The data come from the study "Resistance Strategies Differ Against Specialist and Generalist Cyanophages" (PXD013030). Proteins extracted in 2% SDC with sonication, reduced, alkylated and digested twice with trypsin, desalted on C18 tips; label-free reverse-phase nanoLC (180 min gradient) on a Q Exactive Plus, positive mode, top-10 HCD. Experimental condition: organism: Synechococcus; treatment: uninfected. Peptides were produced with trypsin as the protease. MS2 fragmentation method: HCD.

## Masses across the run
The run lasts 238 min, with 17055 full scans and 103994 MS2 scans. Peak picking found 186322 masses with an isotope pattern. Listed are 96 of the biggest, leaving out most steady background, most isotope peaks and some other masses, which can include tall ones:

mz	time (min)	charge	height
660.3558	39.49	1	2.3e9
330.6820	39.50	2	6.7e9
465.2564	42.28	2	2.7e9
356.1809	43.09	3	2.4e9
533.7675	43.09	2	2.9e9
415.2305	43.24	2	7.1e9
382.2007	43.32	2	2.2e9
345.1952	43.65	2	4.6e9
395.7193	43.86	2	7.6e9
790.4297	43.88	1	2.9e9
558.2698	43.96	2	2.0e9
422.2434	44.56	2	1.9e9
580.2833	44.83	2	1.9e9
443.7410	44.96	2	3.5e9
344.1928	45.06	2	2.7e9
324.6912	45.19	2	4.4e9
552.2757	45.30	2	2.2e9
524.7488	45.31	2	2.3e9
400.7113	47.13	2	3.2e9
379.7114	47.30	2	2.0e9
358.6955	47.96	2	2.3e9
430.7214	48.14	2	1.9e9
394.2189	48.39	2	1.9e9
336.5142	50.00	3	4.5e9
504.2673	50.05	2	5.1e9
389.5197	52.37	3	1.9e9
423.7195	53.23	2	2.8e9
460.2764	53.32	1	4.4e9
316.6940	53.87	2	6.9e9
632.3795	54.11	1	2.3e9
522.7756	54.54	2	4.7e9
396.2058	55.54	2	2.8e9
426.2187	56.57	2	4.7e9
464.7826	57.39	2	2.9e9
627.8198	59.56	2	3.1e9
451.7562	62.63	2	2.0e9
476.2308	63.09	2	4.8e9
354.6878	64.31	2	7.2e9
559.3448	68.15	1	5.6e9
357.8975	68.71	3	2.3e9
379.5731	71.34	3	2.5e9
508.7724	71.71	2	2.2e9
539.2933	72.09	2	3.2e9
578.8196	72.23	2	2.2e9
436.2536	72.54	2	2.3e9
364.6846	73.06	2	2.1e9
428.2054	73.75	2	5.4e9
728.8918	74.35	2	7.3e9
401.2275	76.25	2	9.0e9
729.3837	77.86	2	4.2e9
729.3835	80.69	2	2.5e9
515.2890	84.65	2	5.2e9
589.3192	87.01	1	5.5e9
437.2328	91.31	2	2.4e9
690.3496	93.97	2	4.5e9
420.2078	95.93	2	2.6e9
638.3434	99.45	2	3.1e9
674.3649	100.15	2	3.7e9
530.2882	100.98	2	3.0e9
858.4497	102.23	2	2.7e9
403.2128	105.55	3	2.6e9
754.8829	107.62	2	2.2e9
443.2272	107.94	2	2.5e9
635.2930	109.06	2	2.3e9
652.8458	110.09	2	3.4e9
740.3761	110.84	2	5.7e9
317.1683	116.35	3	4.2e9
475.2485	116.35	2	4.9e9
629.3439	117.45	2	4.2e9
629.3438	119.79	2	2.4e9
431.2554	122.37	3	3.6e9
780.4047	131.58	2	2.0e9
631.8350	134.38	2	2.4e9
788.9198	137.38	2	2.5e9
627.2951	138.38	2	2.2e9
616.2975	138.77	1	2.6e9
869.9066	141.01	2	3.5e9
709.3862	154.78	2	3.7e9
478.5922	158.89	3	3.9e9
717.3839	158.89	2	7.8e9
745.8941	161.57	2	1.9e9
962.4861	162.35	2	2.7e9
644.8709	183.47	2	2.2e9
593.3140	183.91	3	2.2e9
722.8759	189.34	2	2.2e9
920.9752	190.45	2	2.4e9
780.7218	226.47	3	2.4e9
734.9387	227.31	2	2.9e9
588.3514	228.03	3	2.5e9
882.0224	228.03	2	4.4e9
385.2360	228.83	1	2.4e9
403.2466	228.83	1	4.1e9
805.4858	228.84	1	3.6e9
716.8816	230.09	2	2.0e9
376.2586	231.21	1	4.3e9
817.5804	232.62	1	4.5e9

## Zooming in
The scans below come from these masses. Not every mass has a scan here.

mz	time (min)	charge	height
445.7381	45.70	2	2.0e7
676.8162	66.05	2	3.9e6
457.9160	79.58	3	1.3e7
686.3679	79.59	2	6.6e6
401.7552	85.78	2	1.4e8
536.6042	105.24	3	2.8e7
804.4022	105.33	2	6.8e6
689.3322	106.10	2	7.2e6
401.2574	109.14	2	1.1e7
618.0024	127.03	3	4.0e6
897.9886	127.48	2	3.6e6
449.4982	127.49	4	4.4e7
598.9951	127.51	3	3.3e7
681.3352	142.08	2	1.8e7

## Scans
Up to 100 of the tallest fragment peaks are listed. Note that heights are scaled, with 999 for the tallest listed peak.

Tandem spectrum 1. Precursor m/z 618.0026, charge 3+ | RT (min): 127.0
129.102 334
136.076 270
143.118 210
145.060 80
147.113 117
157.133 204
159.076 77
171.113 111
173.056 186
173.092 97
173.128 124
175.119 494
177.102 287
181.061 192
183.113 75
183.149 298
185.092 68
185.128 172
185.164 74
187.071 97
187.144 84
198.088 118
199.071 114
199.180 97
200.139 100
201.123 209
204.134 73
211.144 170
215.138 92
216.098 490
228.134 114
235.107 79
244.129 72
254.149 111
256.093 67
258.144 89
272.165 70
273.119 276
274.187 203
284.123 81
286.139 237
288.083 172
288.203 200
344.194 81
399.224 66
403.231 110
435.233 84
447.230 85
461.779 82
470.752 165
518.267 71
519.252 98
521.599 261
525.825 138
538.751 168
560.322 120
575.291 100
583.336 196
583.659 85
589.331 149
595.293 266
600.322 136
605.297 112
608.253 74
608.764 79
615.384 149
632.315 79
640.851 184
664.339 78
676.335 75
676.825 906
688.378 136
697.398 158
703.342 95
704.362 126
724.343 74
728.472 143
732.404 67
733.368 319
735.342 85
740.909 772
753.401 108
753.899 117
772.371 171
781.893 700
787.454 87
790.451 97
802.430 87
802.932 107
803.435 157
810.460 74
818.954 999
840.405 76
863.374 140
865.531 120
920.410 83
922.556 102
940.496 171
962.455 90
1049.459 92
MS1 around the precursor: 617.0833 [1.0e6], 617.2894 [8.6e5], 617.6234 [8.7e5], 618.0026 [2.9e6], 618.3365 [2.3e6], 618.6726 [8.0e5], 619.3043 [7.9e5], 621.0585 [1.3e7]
Identified fragments: y1 at 175.119 | b2-H2O at 198.088 | b2-NH3 at 199.071 | b2 at 216.098 | internal-GVS at 244.129 | b3-NH3 at 256.093 | b3 at 273.119 | y2 at 274.187 | y7^2 at 461.779 | y8^2 at 525.825 | y9^2 at 583.336 | y5 at 615.384 | y10^2 at 640.851 | y11^2 at 697.398 | y6 at 728.472 | y12-NH3^2 at 732.404 | b13^2 at 733.368 | y12^2 at 740.909 | y13^2 at 790.451 | y14^2 at 818.954 | y7 at 922.556
Leading candidate: SQGVSIDDKH(+57.02)IEVIVR - 80% or SQGVSIDDK(+57.02)HIEVIVR - 10%

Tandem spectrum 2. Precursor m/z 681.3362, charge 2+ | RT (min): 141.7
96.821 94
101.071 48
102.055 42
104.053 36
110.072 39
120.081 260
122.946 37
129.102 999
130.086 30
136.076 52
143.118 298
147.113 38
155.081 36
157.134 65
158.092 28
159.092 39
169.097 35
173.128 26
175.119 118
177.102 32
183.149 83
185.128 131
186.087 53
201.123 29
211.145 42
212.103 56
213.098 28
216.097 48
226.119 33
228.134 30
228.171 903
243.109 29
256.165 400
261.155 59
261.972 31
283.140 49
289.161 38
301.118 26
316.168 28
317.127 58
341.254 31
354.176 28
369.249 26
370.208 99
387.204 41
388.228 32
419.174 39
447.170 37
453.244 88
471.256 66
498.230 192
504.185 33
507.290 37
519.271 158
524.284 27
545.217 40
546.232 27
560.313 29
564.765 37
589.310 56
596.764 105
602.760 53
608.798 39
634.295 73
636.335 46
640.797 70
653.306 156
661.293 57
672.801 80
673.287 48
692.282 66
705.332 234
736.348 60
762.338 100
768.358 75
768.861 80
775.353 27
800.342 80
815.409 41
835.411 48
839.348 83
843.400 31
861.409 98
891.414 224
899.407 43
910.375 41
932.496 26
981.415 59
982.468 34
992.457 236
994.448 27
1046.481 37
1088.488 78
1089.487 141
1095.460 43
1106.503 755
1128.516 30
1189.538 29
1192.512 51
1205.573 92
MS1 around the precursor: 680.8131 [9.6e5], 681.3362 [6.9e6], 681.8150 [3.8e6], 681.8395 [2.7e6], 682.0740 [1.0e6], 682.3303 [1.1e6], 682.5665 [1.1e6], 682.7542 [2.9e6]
Identified fragments: imm. M at 104.053 | a1 at 129.102 | y1-NH3 at 158.092 | imm. W at 159.092 | y1 at 175.119 | internal-NT at 216.097 | a2 at 228.171 | b2 at 256.165 | y2 at 289.161 | b3 at 370.208 | y3 at 388.228 | b4-H2O at 453.244 | b4 at 471.256 | y4 at 519.271 | y5 at 634.295 | y6 at 705.332 | a7 at 815.409 | b7 at 843.400 | y7 at 891.414 | y8 at 992.457 | y9-H2O at 1088.488 | y9-NH3 at 1089.487 | y9 at 1106.503 | y10 at 1205.573
Leading candidate: (+57.02)-VVNTWADMVNR - 55%

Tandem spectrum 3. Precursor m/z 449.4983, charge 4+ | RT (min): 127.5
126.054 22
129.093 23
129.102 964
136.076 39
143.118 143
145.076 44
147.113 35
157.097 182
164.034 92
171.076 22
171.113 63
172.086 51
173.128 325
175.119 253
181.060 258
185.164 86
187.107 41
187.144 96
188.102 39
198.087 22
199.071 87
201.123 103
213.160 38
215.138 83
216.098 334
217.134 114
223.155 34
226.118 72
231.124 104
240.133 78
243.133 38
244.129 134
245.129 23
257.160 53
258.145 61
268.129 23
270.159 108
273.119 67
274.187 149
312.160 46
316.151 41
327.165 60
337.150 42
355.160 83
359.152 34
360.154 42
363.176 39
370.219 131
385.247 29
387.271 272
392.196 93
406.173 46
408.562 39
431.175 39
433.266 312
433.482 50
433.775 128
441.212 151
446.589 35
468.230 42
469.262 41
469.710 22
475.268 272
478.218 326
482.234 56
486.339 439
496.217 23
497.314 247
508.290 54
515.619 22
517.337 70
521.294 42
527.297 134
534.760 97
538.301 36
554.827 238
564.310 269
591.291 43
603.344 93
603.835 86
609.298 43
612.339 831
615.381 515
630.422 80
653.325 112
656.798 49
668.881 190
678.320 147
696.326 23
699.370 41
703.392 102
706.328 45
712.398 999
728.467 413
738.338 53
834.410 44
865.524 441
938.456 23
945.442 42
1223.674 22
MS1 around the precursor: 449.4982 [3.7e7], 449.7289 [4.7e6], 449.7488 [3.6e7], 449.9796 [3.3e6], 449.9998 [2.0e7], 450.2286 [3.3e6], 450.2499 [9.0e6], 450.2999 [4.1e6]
Identified fragments: internal-GV-CO at 129.102 | internal-GV at 157.097 | internal-SI-CO at 173.128 | y1 at 175.119 | internal-VI-CO at 185.164 | internal-VS at 187.107 | a2 at 188.102 | b2-H2O at 198.087 | b2-NH3 at 199.071 | internal-SI at 201.123 | internal-VI at 213.160 | internal-IE-CO at 215.138 | b2 at 216.098 | internal-IE at 243.133 | internal-DK at 244.129 | y2-NH3 at 257.160 | b3 at 273.119 | y2 at 274.187 | internal-SID at 316.151 | b4-NH3 at 355.160 | y9^3 at 370.219 | y3 at 387.271 | y10^3 at 408.562 | internal-SIDD at 431.175 | y7^2 at 433.266 | b5-H2O at 441.212 | y12^3 at 475.268 | y4 at 486.339 | internal-DDKH at 496.217 | y8^2 at 497.314 | y13^3 at 508.290 | y14^3 at 527.297 | y9^2 at 554.827 | y10^2 at 612.339 | y5 at 615.381 | y11^2 at 668.881 | y12-H2O^2 at 703.392 | y12^2 at 712.398 | y6 at 728.467 | y7 at 865.524 | y10 at 1223.674
Leading candidate: SQGVSIDDKHIEVIVR - 99%

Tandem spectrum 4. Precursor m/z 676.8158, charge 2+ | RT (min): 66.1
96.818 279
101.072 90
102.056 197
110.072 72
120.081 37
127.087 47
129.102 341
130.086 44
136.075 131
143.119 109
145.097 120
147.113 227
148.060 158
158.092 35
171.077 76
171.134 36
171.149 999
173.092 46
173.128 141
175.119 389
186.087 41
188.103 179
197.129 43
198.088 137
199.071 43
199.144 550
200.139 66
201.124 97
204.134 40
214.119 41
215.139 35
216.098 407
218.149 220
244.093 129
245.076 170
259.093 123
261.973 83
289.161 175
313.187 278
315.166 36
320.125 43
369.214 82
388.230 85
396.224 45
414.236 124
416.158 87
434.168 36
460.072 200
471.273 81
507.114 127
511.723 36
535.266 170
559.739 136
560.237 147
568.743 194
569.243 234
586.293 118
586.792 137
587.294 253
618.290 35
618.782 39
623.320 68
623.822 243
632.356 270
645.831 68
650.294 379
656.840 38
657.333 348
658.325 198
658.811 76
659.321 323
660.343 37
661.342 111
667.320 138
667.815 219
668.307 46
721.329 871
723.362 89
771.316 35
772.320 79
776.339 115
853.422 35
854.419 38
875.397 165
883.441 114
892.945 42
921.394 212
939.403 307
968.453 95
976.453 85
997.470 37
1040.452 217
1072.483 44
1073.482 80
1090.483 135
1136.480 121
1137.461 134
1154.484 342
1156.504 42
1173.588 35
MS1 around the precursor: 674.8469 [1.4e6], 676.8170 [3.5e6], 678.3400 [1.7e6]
Identified fragments: y1-NH3 at 158.092 | a2 at 171.149 | y1 at 175.119 | internal-NT-CO at 188.103 | internal-NT-H2O at 198.088 | b2 at 199.144 | internal-VN at 214.119 | internal-NT at 216.098 | y2 at 289.161 | b3 at 313.187 | internal-VNT at 315.166 | internal-TW(+31.99) at 320.125 | y3 at 388.230 | b4-H2O at 396.224 | b4 at 414.236 | internal-NTW(+31.99)-H2O at 416.158 | internal-NTW(+31.99) at 434.168 | y8-H2O^2 at 511.723 | y4 at 535.266 | y9-H2O^2 at 568.743 | y9-NH3^2 at 569.243 | y5-CH4SO at 586.293 | y5 at 650.294 | y6-CH4SO at 657.333 | precursor-H2O^2 at 667.815 | precursor-NH3^2 at 668.307 | y6 at 721.329 | y7-CH4SO at 875.397 | y7-H2O at 921.394 | y7 at 939.403 | y8-CH4SO at 976.453 | y8 at 1040.452 | y9-H2O at 1136.480 | y9-NH3 at 1137.461 | y9 at 1154.484
Leading candidate: VVNTW(+31.99)ADM(+15.99)VNR - 90%

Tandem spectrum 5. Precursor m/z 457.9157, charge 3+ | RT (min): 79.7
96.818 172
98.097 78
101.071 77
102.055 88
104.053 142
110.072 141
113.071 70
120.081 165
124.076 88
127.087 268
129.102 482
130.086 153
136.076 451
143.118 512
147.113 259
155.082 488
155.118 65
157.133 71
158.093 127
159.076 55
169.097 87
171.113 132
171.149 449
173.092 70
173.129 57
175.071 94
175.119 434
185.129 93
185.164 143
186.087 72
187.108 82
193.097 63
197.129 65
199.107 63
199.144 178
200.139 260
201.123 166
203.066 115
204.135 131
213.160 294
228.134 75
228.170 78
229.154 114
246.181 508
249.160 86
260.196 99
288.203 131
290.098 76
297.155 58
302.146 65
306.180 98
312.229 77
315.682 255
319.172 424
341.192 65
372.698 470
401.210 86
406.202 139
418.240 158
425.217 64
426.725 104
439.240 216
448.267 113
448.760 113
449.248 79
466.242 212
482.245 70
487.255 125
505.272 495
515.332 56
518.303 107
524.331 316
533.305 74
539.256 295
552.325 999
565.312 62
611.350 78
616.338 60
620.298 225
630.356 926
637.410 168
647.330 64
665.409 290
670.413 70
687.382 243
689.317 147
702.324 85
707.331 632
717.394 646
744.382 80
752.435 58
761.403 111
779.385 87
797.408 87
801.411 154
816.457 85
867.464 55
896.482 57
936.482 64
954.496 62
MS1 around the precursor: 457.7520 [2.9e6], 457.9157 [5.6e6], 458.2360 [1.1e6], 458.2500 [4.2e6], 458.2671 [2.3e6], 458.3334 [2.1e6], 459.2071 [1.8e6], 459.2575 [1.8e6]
Identified fragments: y1-NH3 at 158.093 | y1 at 175.119 | internal-AGG at 186.087 | internal-GGL at 228.134 | internal-SDS at 290.098 | y3-NH3 at 302.146 | y3 at 319.172 | y4-NH3 at 401.210 | y4 at 418.240 | b5 at 439.240 | y5-H2O at 487.255 | y5 at 505.272 | a6 at 524.331 | b6 at 552.325 | y6 at 620.298 | a7 at 637.410 | b7 at 665.409 | y7-H2O at 689.317 | y7 at 707.331 | b8 at 752.435 | b9 at 867.464 | b10-H2O at 936.482 | b10 at 954.496
Leading candidate: RPAGGLISDSVGSR - 99%

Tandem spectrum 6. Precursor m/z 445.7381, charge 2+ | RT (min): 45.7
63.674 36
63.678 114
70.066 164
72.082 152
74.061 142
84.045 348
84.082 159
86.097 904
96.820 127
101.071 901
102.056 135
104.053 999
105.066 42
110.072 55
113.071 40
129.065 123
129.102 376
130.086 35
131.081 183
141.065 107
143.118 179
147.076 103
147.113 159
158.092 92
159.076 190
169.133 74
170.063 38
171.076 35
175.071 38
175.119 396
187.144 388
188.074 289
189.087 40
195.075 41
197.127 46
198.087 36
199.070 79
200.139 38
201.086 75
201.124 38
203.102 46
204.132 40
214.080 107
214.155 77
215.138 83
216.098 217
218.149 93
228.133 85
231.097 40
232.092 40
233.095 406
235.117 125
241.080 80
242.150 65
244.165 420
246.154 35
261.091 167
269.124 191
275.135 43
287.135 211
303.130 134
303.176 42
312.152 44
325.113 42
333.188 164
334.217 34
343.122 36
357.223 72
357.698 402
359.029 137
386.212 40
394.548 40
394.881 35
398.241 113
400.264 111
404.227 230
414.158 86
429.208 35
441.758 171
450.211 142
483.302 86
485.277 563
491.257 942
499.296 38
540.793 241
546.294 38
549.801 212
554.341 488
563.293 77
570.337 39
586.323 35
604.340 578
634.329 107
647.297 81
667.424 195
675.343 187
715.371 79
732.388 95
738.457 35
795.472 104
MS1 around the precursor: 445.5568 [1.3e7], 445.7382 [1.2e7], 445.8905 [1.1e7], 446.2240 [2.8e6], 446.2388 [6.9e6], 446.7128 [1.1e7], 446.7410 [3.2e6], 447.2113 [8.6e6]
Identified fragments: imm. Q-NH3 at 84.045 | imm. L/I at 86.097 | imm. Q at 101.071 | a2 at 131.081 | b2-H2O at 141.065 | y1-NH3 at 158.092 | b2 at 159.076 | y1 at 175.119 | y2 at 246.154 | b3-H2O at 269.124 | b3 at 287.135 | y3 at 333.188 | y7-H2O^2 at 357.698 | y4-H2O at 386.212 | y4 at 404.227 | y5 at 491.257 | y6 at 604.340 | y7-NH3 at 715.371
Leading candidate: ASQLSASAR - 99%

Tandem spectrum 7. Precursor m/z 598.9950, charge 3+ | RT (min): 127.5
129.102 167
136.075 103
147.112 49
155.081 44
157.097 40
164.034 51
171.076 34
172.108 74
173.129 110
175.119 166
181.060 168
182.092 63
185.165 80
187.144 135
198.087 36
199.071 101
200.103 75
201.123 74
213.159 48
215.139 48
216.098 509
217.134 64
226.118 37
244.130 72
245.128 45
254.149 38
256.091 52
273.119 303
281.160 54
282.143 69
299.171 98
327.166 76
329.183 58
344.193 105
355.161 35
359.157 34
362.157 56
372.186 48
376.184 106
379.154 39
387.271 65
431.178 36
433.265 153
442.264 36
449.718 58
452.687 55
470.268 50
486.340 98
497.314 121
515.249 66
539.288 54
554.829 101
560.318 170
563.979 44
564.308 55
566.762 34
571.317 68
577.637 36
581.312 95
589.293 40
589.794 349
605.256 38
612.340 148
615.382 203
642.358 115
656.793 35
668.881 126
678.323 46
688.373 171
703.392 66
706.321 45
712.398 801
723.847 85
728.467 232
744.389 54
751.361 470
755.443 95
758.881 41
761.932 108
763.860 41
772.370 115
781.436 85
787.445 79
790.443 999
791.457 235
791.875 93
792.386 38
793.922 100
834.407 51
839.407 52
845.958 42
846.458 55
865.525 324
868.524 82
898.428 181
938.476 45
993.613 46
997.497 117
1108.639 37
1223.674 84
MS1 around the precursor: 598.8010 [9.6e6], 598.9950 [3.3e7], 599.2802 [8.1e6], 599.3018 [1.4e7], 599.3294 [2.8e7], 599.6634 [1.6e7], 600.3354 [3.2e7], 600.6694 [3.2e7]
The same neutral mass as scan 3, at another charge and at about the same time. Shared peaks include scan 3's y7, y7^2, y8^2, y9^2, y10, y10^2, y11^2 and y12^2.
Identified fragments: internal-GV-CO at 129.102 | internal-GV at 157.097 | y1 at 175.119 | internal-VI-CO at 185.165 | b2-H2O at 198.087 | b2-NH3 at 199.071 | internal-VI at 213.159 | b2 at 216.098 | internal-DK at 244.130 | b3-NH3 at 256.091 | b3 at 273.119 | a4 at 344.193 | b4-NH3 at 355.161 | internal-DDK at 359.157 | b4 at 372.186 | y3 at 387.271 | internal-SIDD at 431.178 | y7^2 at 433.265 | y4 at 486.340 | y8^2 at 497.314 | y9^2 at 554.829 | y10^2 at 612.340 | y5 at 615.382 | y11^2 at 668.881 | y12-H2O^2 at 703.392 | y12^2 at 712.398 | y6 at 728.467 | y13^2 at 761.932 | y14-H2O^2 at 781.436 | y14^2 at 790.443 | y15-NH3^2 at 845.958 | y15-NH3^2 M+1 at 846.458 | y7 at 865.525 | y8 at 993.613 | y9 at 1108.639 | y10 at 1223.674
Leading candidate: SQGVSIDDKHIEVIVR - 99%
Probably mixed in: SLQLIATPTPR, 2+, precursor 598.85. Ions: b2 at 201.123 | b3 at 329.183 | b4 at 442.264 | y4 at 470.268 | y5 at 571.317 | y6 at 642.358 | y7 at 755.443 | y8 at 868.524

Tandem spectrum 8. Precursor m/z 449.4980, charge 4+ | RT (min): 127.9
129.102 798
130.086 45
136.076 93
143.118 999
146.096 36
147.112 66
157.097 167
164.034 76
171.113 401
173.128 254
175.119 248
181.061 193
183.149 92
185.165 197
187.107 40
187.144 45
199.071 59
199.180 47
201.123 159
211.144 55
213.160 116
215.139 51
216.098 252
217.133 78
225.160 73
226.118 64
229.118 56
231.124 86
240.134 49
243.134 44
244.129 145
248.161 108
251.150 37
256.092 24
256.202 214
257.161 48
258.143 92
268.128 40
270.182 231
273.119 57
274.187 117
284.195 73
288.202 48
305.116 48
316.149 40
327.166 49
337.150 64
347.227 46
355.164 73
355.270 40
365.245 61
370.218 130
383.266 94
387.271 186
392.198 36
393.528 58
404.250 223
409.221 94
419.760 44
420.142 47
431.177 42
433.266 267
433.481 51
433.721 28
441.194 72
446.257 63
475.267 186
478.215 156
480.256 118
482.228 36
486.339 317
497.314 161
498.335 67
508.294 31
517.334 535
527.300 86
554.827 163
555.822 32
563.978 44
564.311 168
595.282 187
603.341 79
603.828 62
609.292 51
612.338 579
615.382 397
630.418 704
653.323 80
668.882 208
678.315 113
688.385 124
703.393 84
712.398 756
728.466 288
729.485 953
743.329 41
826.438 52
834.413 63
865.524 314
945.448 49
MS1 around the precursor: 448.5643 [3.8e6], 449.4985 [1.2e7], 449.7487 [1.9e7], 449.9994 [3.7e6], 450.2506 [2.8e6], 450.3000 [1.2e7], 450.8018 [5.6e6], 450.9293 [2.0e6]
Same neutral mass as scan 7, at another charge and at about the same time. Shared peaks include that scan's y6, y7, y7^2, y8^2, y9^2, y10^2, y11^2 and y12^2.
Identified fragments: y1 at 175.119 | b2-NH3 at 199.071 | b2 at 216.098 | internal-GVS-H2O at 226.118 | internal-GVS at 244.129 | b3-NH3 at 256.092 | y2-NH3 at 257.161 | b3 at 273.119 | y2 at 274.187 | internal-SID at 316.149 | b4-NH3 at 355.164 | y9^3 at 370.218 | y3 at 387.271 | internal-SIDD at 431.177 | y7^2 at 433.266 | y11^3 at 446.257 | y12^3 at 475.267 | y4 at 486.339 | y8^2 at 497.314 | y13^3 at 508.294 | y14^3 at 527.300 | y9^2 at 554.827 | y10-NH3^2 at 603.828 | y10^2 at 612.338 | y5 at 615.382 | y11^2 at 668.882 | y12-H2O^2 at 703.393 | y12^2 at 712.398 | y6 at 728.466 | y7 at 865.524
Leading candidate: SQGVSIDDKHIEVIVR - 99%
Probably mixed in: GIVLIGVTK, 2+, precursor 450.30. Ions: y1 at 147.112 | b2 at 171.113 | y2 at 248.161 | b3 at 270.182 | y3 at 347.227 | b4 at 383.266 | y4 at 404.250 | y5 at 517.334 | y6 at 630.418 | y7 at 729.485

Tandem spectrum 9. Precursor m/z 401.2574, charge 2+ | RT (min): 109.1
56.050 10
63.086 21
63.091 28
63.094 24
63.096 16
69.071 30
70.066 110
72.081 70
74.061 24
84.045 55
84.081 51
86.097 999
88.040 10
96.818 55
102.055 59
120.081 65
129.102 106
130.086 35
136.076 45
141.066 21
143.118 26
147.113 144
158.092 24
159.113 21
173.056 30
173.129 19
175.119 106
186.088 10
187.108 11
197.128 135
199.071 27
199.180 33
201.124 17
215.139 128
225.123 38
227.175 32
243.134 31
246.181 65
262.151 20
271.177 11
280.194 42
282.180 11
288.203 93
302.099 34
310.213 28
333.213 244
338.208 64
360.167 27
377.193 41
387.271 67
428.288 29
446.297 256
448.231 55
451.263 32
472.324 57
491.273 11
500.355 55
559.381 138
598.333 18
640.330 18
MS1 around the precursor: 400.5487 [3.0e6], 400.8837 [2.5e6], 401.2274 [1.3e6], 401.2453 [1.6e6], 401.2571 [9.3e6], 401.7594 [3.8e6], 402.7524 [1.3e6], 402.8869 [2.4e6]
Identified fragments: imm. V at 72.081 | imm. E-H2O at 84.045 | imm. K-NH3 at 84.081 | imm. L/I at 86.097 | a1 at 102.055 | y1-H2O at 129.102 | y1-NH3 at 130.086 | y1 at 147.113 | internal-SV-CO at 159.113 | internal-LS-CO at 173.129 | internal-SV at 187.108 | internal-LI-CO at 199.180 | internal-LS at 201.124 | a2 at 215.139 | b2-H2O at 225.123 | internal-LI at 227.175 | b2 at 243.134 | y2 at 246.181 | y5^2 at 280.194 | y3 at 333.213 | b3-H2O at 338.208 | y4-H2O at 428.288 | y4 at 446.297 | y5 at 559.381
Leading candidate: ELILSVK - 98%

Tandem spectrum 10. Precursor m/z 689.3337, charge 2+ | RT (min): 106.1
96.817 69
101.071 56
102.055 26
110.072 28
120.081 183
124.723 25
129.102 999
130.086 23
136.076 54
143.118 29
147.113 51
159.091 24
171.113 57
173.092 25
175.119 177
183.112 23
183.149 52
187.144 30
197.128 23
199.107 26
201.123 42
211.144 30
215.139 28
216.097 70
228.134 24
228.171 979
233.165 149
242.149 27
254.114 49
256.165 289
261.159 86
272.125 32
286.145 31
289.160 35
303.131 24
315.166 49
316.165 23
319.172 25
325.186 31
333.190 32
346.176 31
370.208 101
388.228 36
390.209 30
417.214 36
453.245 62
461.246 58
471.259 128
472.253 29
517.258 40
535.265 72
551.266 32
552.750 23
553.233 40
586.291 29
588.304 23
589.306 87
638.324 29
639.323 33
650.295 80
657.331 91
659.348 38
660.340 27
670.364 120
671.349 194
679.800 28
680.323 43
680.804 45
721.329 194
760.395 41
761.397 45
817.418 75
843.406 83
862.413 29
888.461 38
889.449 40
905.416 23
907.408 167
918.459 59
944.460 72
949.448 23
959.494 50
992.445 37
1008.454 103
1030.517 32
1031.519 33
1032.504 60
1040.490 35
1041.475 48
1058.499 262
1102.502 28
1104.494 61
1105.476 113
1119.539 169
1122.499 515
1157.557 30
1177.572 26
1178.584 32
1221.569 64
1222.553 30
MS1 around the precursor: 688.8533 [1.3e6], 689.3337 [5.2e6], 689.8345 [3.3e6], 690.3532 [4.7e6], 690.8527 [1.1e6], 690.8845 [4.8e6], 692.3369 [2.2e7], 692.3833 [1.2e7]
Relative to scan 4, this peptide measures about 25.04 Da heavier. Recurring here: that scan's y1, y2, y3, y4, y5 and y6.
Identified fragments: a1 at 129.102 | imm. W at 159.091 | y1 at 175.119 | internal-NT at 216.097 | a2 at 228.171 | b2 at 256.165 | y2 at 289.160 | internal-VNT at 315.166 | b3 at 370.208 | y3 at 388.228 | b4-H2O at 453.245 | b4 at 471.259 | y4-H2O at 517.258 | y4 at 535.265 | y9-H2O^2 at 552.750 | y9-NH3^2 at 553.233 | y5-CH4SO at 586.291 | b5-H2O at 639.323 | y5 at 650.295 | b5 at 657.331 | precursor-H2O^2 at 680.323 | y6 at 721.329 | b7 at 843.406 | y7 at 907.408 | y8-CH4SO at 944.460 | y8 at 1008.454 | y9-CH4SO at 1058.499 | y9-H2O at 1104.494 | y9-NH3 at 1105.476 | y9 at 1122.499 | y10 at 1221.569
Leading candidate: (+57.02)-VVNTWADM(+15.99)VNR - 80%

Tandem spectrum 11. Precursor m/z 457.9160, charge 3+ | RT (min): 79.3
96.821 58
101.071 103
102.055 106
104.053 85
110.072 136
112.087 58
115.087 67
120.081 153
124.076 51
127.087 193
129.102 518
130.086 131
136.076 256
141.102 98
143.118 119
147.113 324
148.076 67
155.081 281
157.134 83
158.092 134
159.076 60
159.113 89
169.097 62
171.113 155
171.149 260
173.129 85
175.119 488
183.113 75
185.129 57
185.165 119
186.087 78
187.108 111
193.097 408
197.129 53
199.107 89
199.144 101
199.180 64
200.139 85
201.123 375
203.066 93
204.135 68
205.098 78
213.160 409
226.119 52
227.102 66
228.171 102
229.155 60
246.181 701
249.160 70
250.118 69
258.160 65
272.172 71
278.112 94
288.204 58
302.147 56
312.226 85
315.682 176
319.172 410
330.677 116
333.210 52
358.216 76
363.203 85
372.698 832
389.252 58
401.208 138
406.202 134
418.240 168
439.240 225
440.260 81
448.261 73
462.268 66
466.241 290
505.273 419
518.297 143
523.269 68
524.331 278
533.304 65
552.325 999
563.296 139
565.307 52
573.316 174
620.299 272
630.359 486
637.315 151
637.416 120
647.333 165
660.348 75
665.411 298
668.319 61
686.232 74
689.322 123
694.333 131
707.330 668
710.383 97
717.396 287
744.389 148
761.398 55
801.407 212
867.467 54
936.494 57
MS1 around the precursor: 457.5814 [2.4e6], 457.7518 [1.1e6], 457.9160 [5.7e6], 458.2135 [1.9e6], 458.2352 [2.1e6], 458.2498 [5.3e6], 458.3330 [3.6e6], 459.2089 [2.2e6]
The same precursor as scan 5 and at about the same time. Recurring here: scan 5's b7, b9, y1, y3, y4, y5, y6 and y7.
Identified fragments: imm. R-NH3 at 112.087 | y1-NH3 at 158.092 | y1 at 175.119 | internal-AGG at 186.087 | internal-PAG at 226.119 | y3-NH3 at 302.147 | y3 at 319.172 | b7^2 at 333.210 | y4 at 418.240 | b5 at 439.240 | y5 at 505.273 | a6 at 524.331 | b6 at 552.325 | y6 at 620.299 | a7 at 637.416 | b7 at 665.411 | y7-H2O at 689.322 | y7 at 707.330 | b9 at 867.467 | b10-H2O at 936.494
Leading candidate: RPAGGLISDSVGSR - 99%

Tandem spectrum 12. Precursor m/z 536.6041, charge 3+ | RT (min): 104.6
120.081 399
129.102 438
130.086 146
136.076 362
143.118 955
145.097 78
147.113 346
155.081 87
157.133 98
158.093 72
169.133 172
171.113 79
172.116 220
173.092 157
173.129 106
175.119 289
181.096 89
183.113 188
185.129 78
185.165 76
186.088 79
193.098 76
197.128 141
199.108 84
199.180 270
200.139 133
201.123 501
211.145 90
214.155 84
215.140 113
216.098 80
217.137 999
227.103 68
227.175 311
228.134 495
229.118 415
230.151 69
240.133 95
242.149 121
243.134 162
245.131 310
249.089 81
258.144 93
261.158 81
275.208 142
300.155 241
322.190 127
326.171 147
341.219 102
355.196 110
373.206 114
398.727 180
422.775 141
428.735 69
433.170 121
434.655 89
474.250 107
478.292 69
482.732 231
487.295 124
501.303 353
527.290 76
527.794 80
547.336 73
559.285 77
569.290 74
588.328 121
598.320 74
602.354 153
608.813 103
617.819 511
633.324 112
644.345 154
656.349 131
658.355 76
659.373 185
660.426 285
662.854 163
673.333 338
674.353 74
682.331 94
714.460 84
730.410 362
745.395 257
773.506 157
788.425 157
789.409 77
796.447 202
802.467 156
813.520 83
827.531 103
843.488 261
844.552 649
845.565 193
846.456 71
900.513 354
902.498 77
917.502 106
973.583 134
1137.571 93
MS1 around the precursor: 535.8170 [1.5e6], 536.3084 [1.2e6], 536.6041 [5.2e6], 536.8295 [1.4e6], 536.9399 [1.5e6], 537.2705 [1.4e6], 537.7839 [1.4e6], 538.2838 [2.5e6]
Identified fragments: y1-H2O at 129.102 | y1-NH3 at 130.086 | imm. Y at 136.076 | y1 at 147.113 | a2 at 217.137 | y4-H2O^2 at 242.149 | b2 at 245.131 | y2 at 275.208 | internal-PEK at 355.196 | internal-PGYD at 433.170 | y4 at 501.303 | y10^2 at 569.290 | y5 at 602.354 | y11-H2O^2 at 608.813 | y11^2 at 617.819 | y12-H2O^2 at 673.333 | y12^2 at 682.331 | y7 at 802.467 | y8 at 917.502 | y10 at 1137.571
Leading candidate: MIEPGYDSLTPEKK - 99%
Probably mixed in: VEAIIRPFK, 2+, precursor 536.83. Ions: b2 at 229.118 | b3 at 300.155 | y4 at 547.336 | y6 at 773.506 | y8 at 973.583

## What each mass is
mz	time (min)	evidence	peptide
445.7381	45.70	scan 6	ASQLSASAR
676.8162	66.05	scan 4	VVNTW(+31.99)ADM(+15.99)VNR
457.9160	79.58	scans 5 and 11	RPAGGLISDSVGSR
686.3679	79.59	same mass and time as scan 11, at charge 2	RPAGGLISDSVGSR
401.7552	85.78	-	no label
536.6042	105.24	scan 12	MIEPGYDSLTPEKK
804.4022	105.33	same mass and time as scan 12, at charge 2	MIEPGYDSLTPEKK
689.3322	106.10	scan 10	(+57.02)-VVNTWADM(+15.99)VNR (uncertain)
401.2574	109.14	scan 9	ELILSVK
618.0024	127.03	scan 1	SQGVSIDDKH(+57.02)IEVIVR (site uncertain)
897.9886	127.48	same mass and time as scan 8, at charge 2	SQGVSIDDKHIEVIVR
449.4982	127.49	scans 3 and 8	SQGVSIDDKHIEVIVR
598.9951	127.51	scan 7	SQGVSIDDKHIEVIVR
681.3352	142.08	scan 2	(+57.02)-VVNTWADMVNR (uncertain)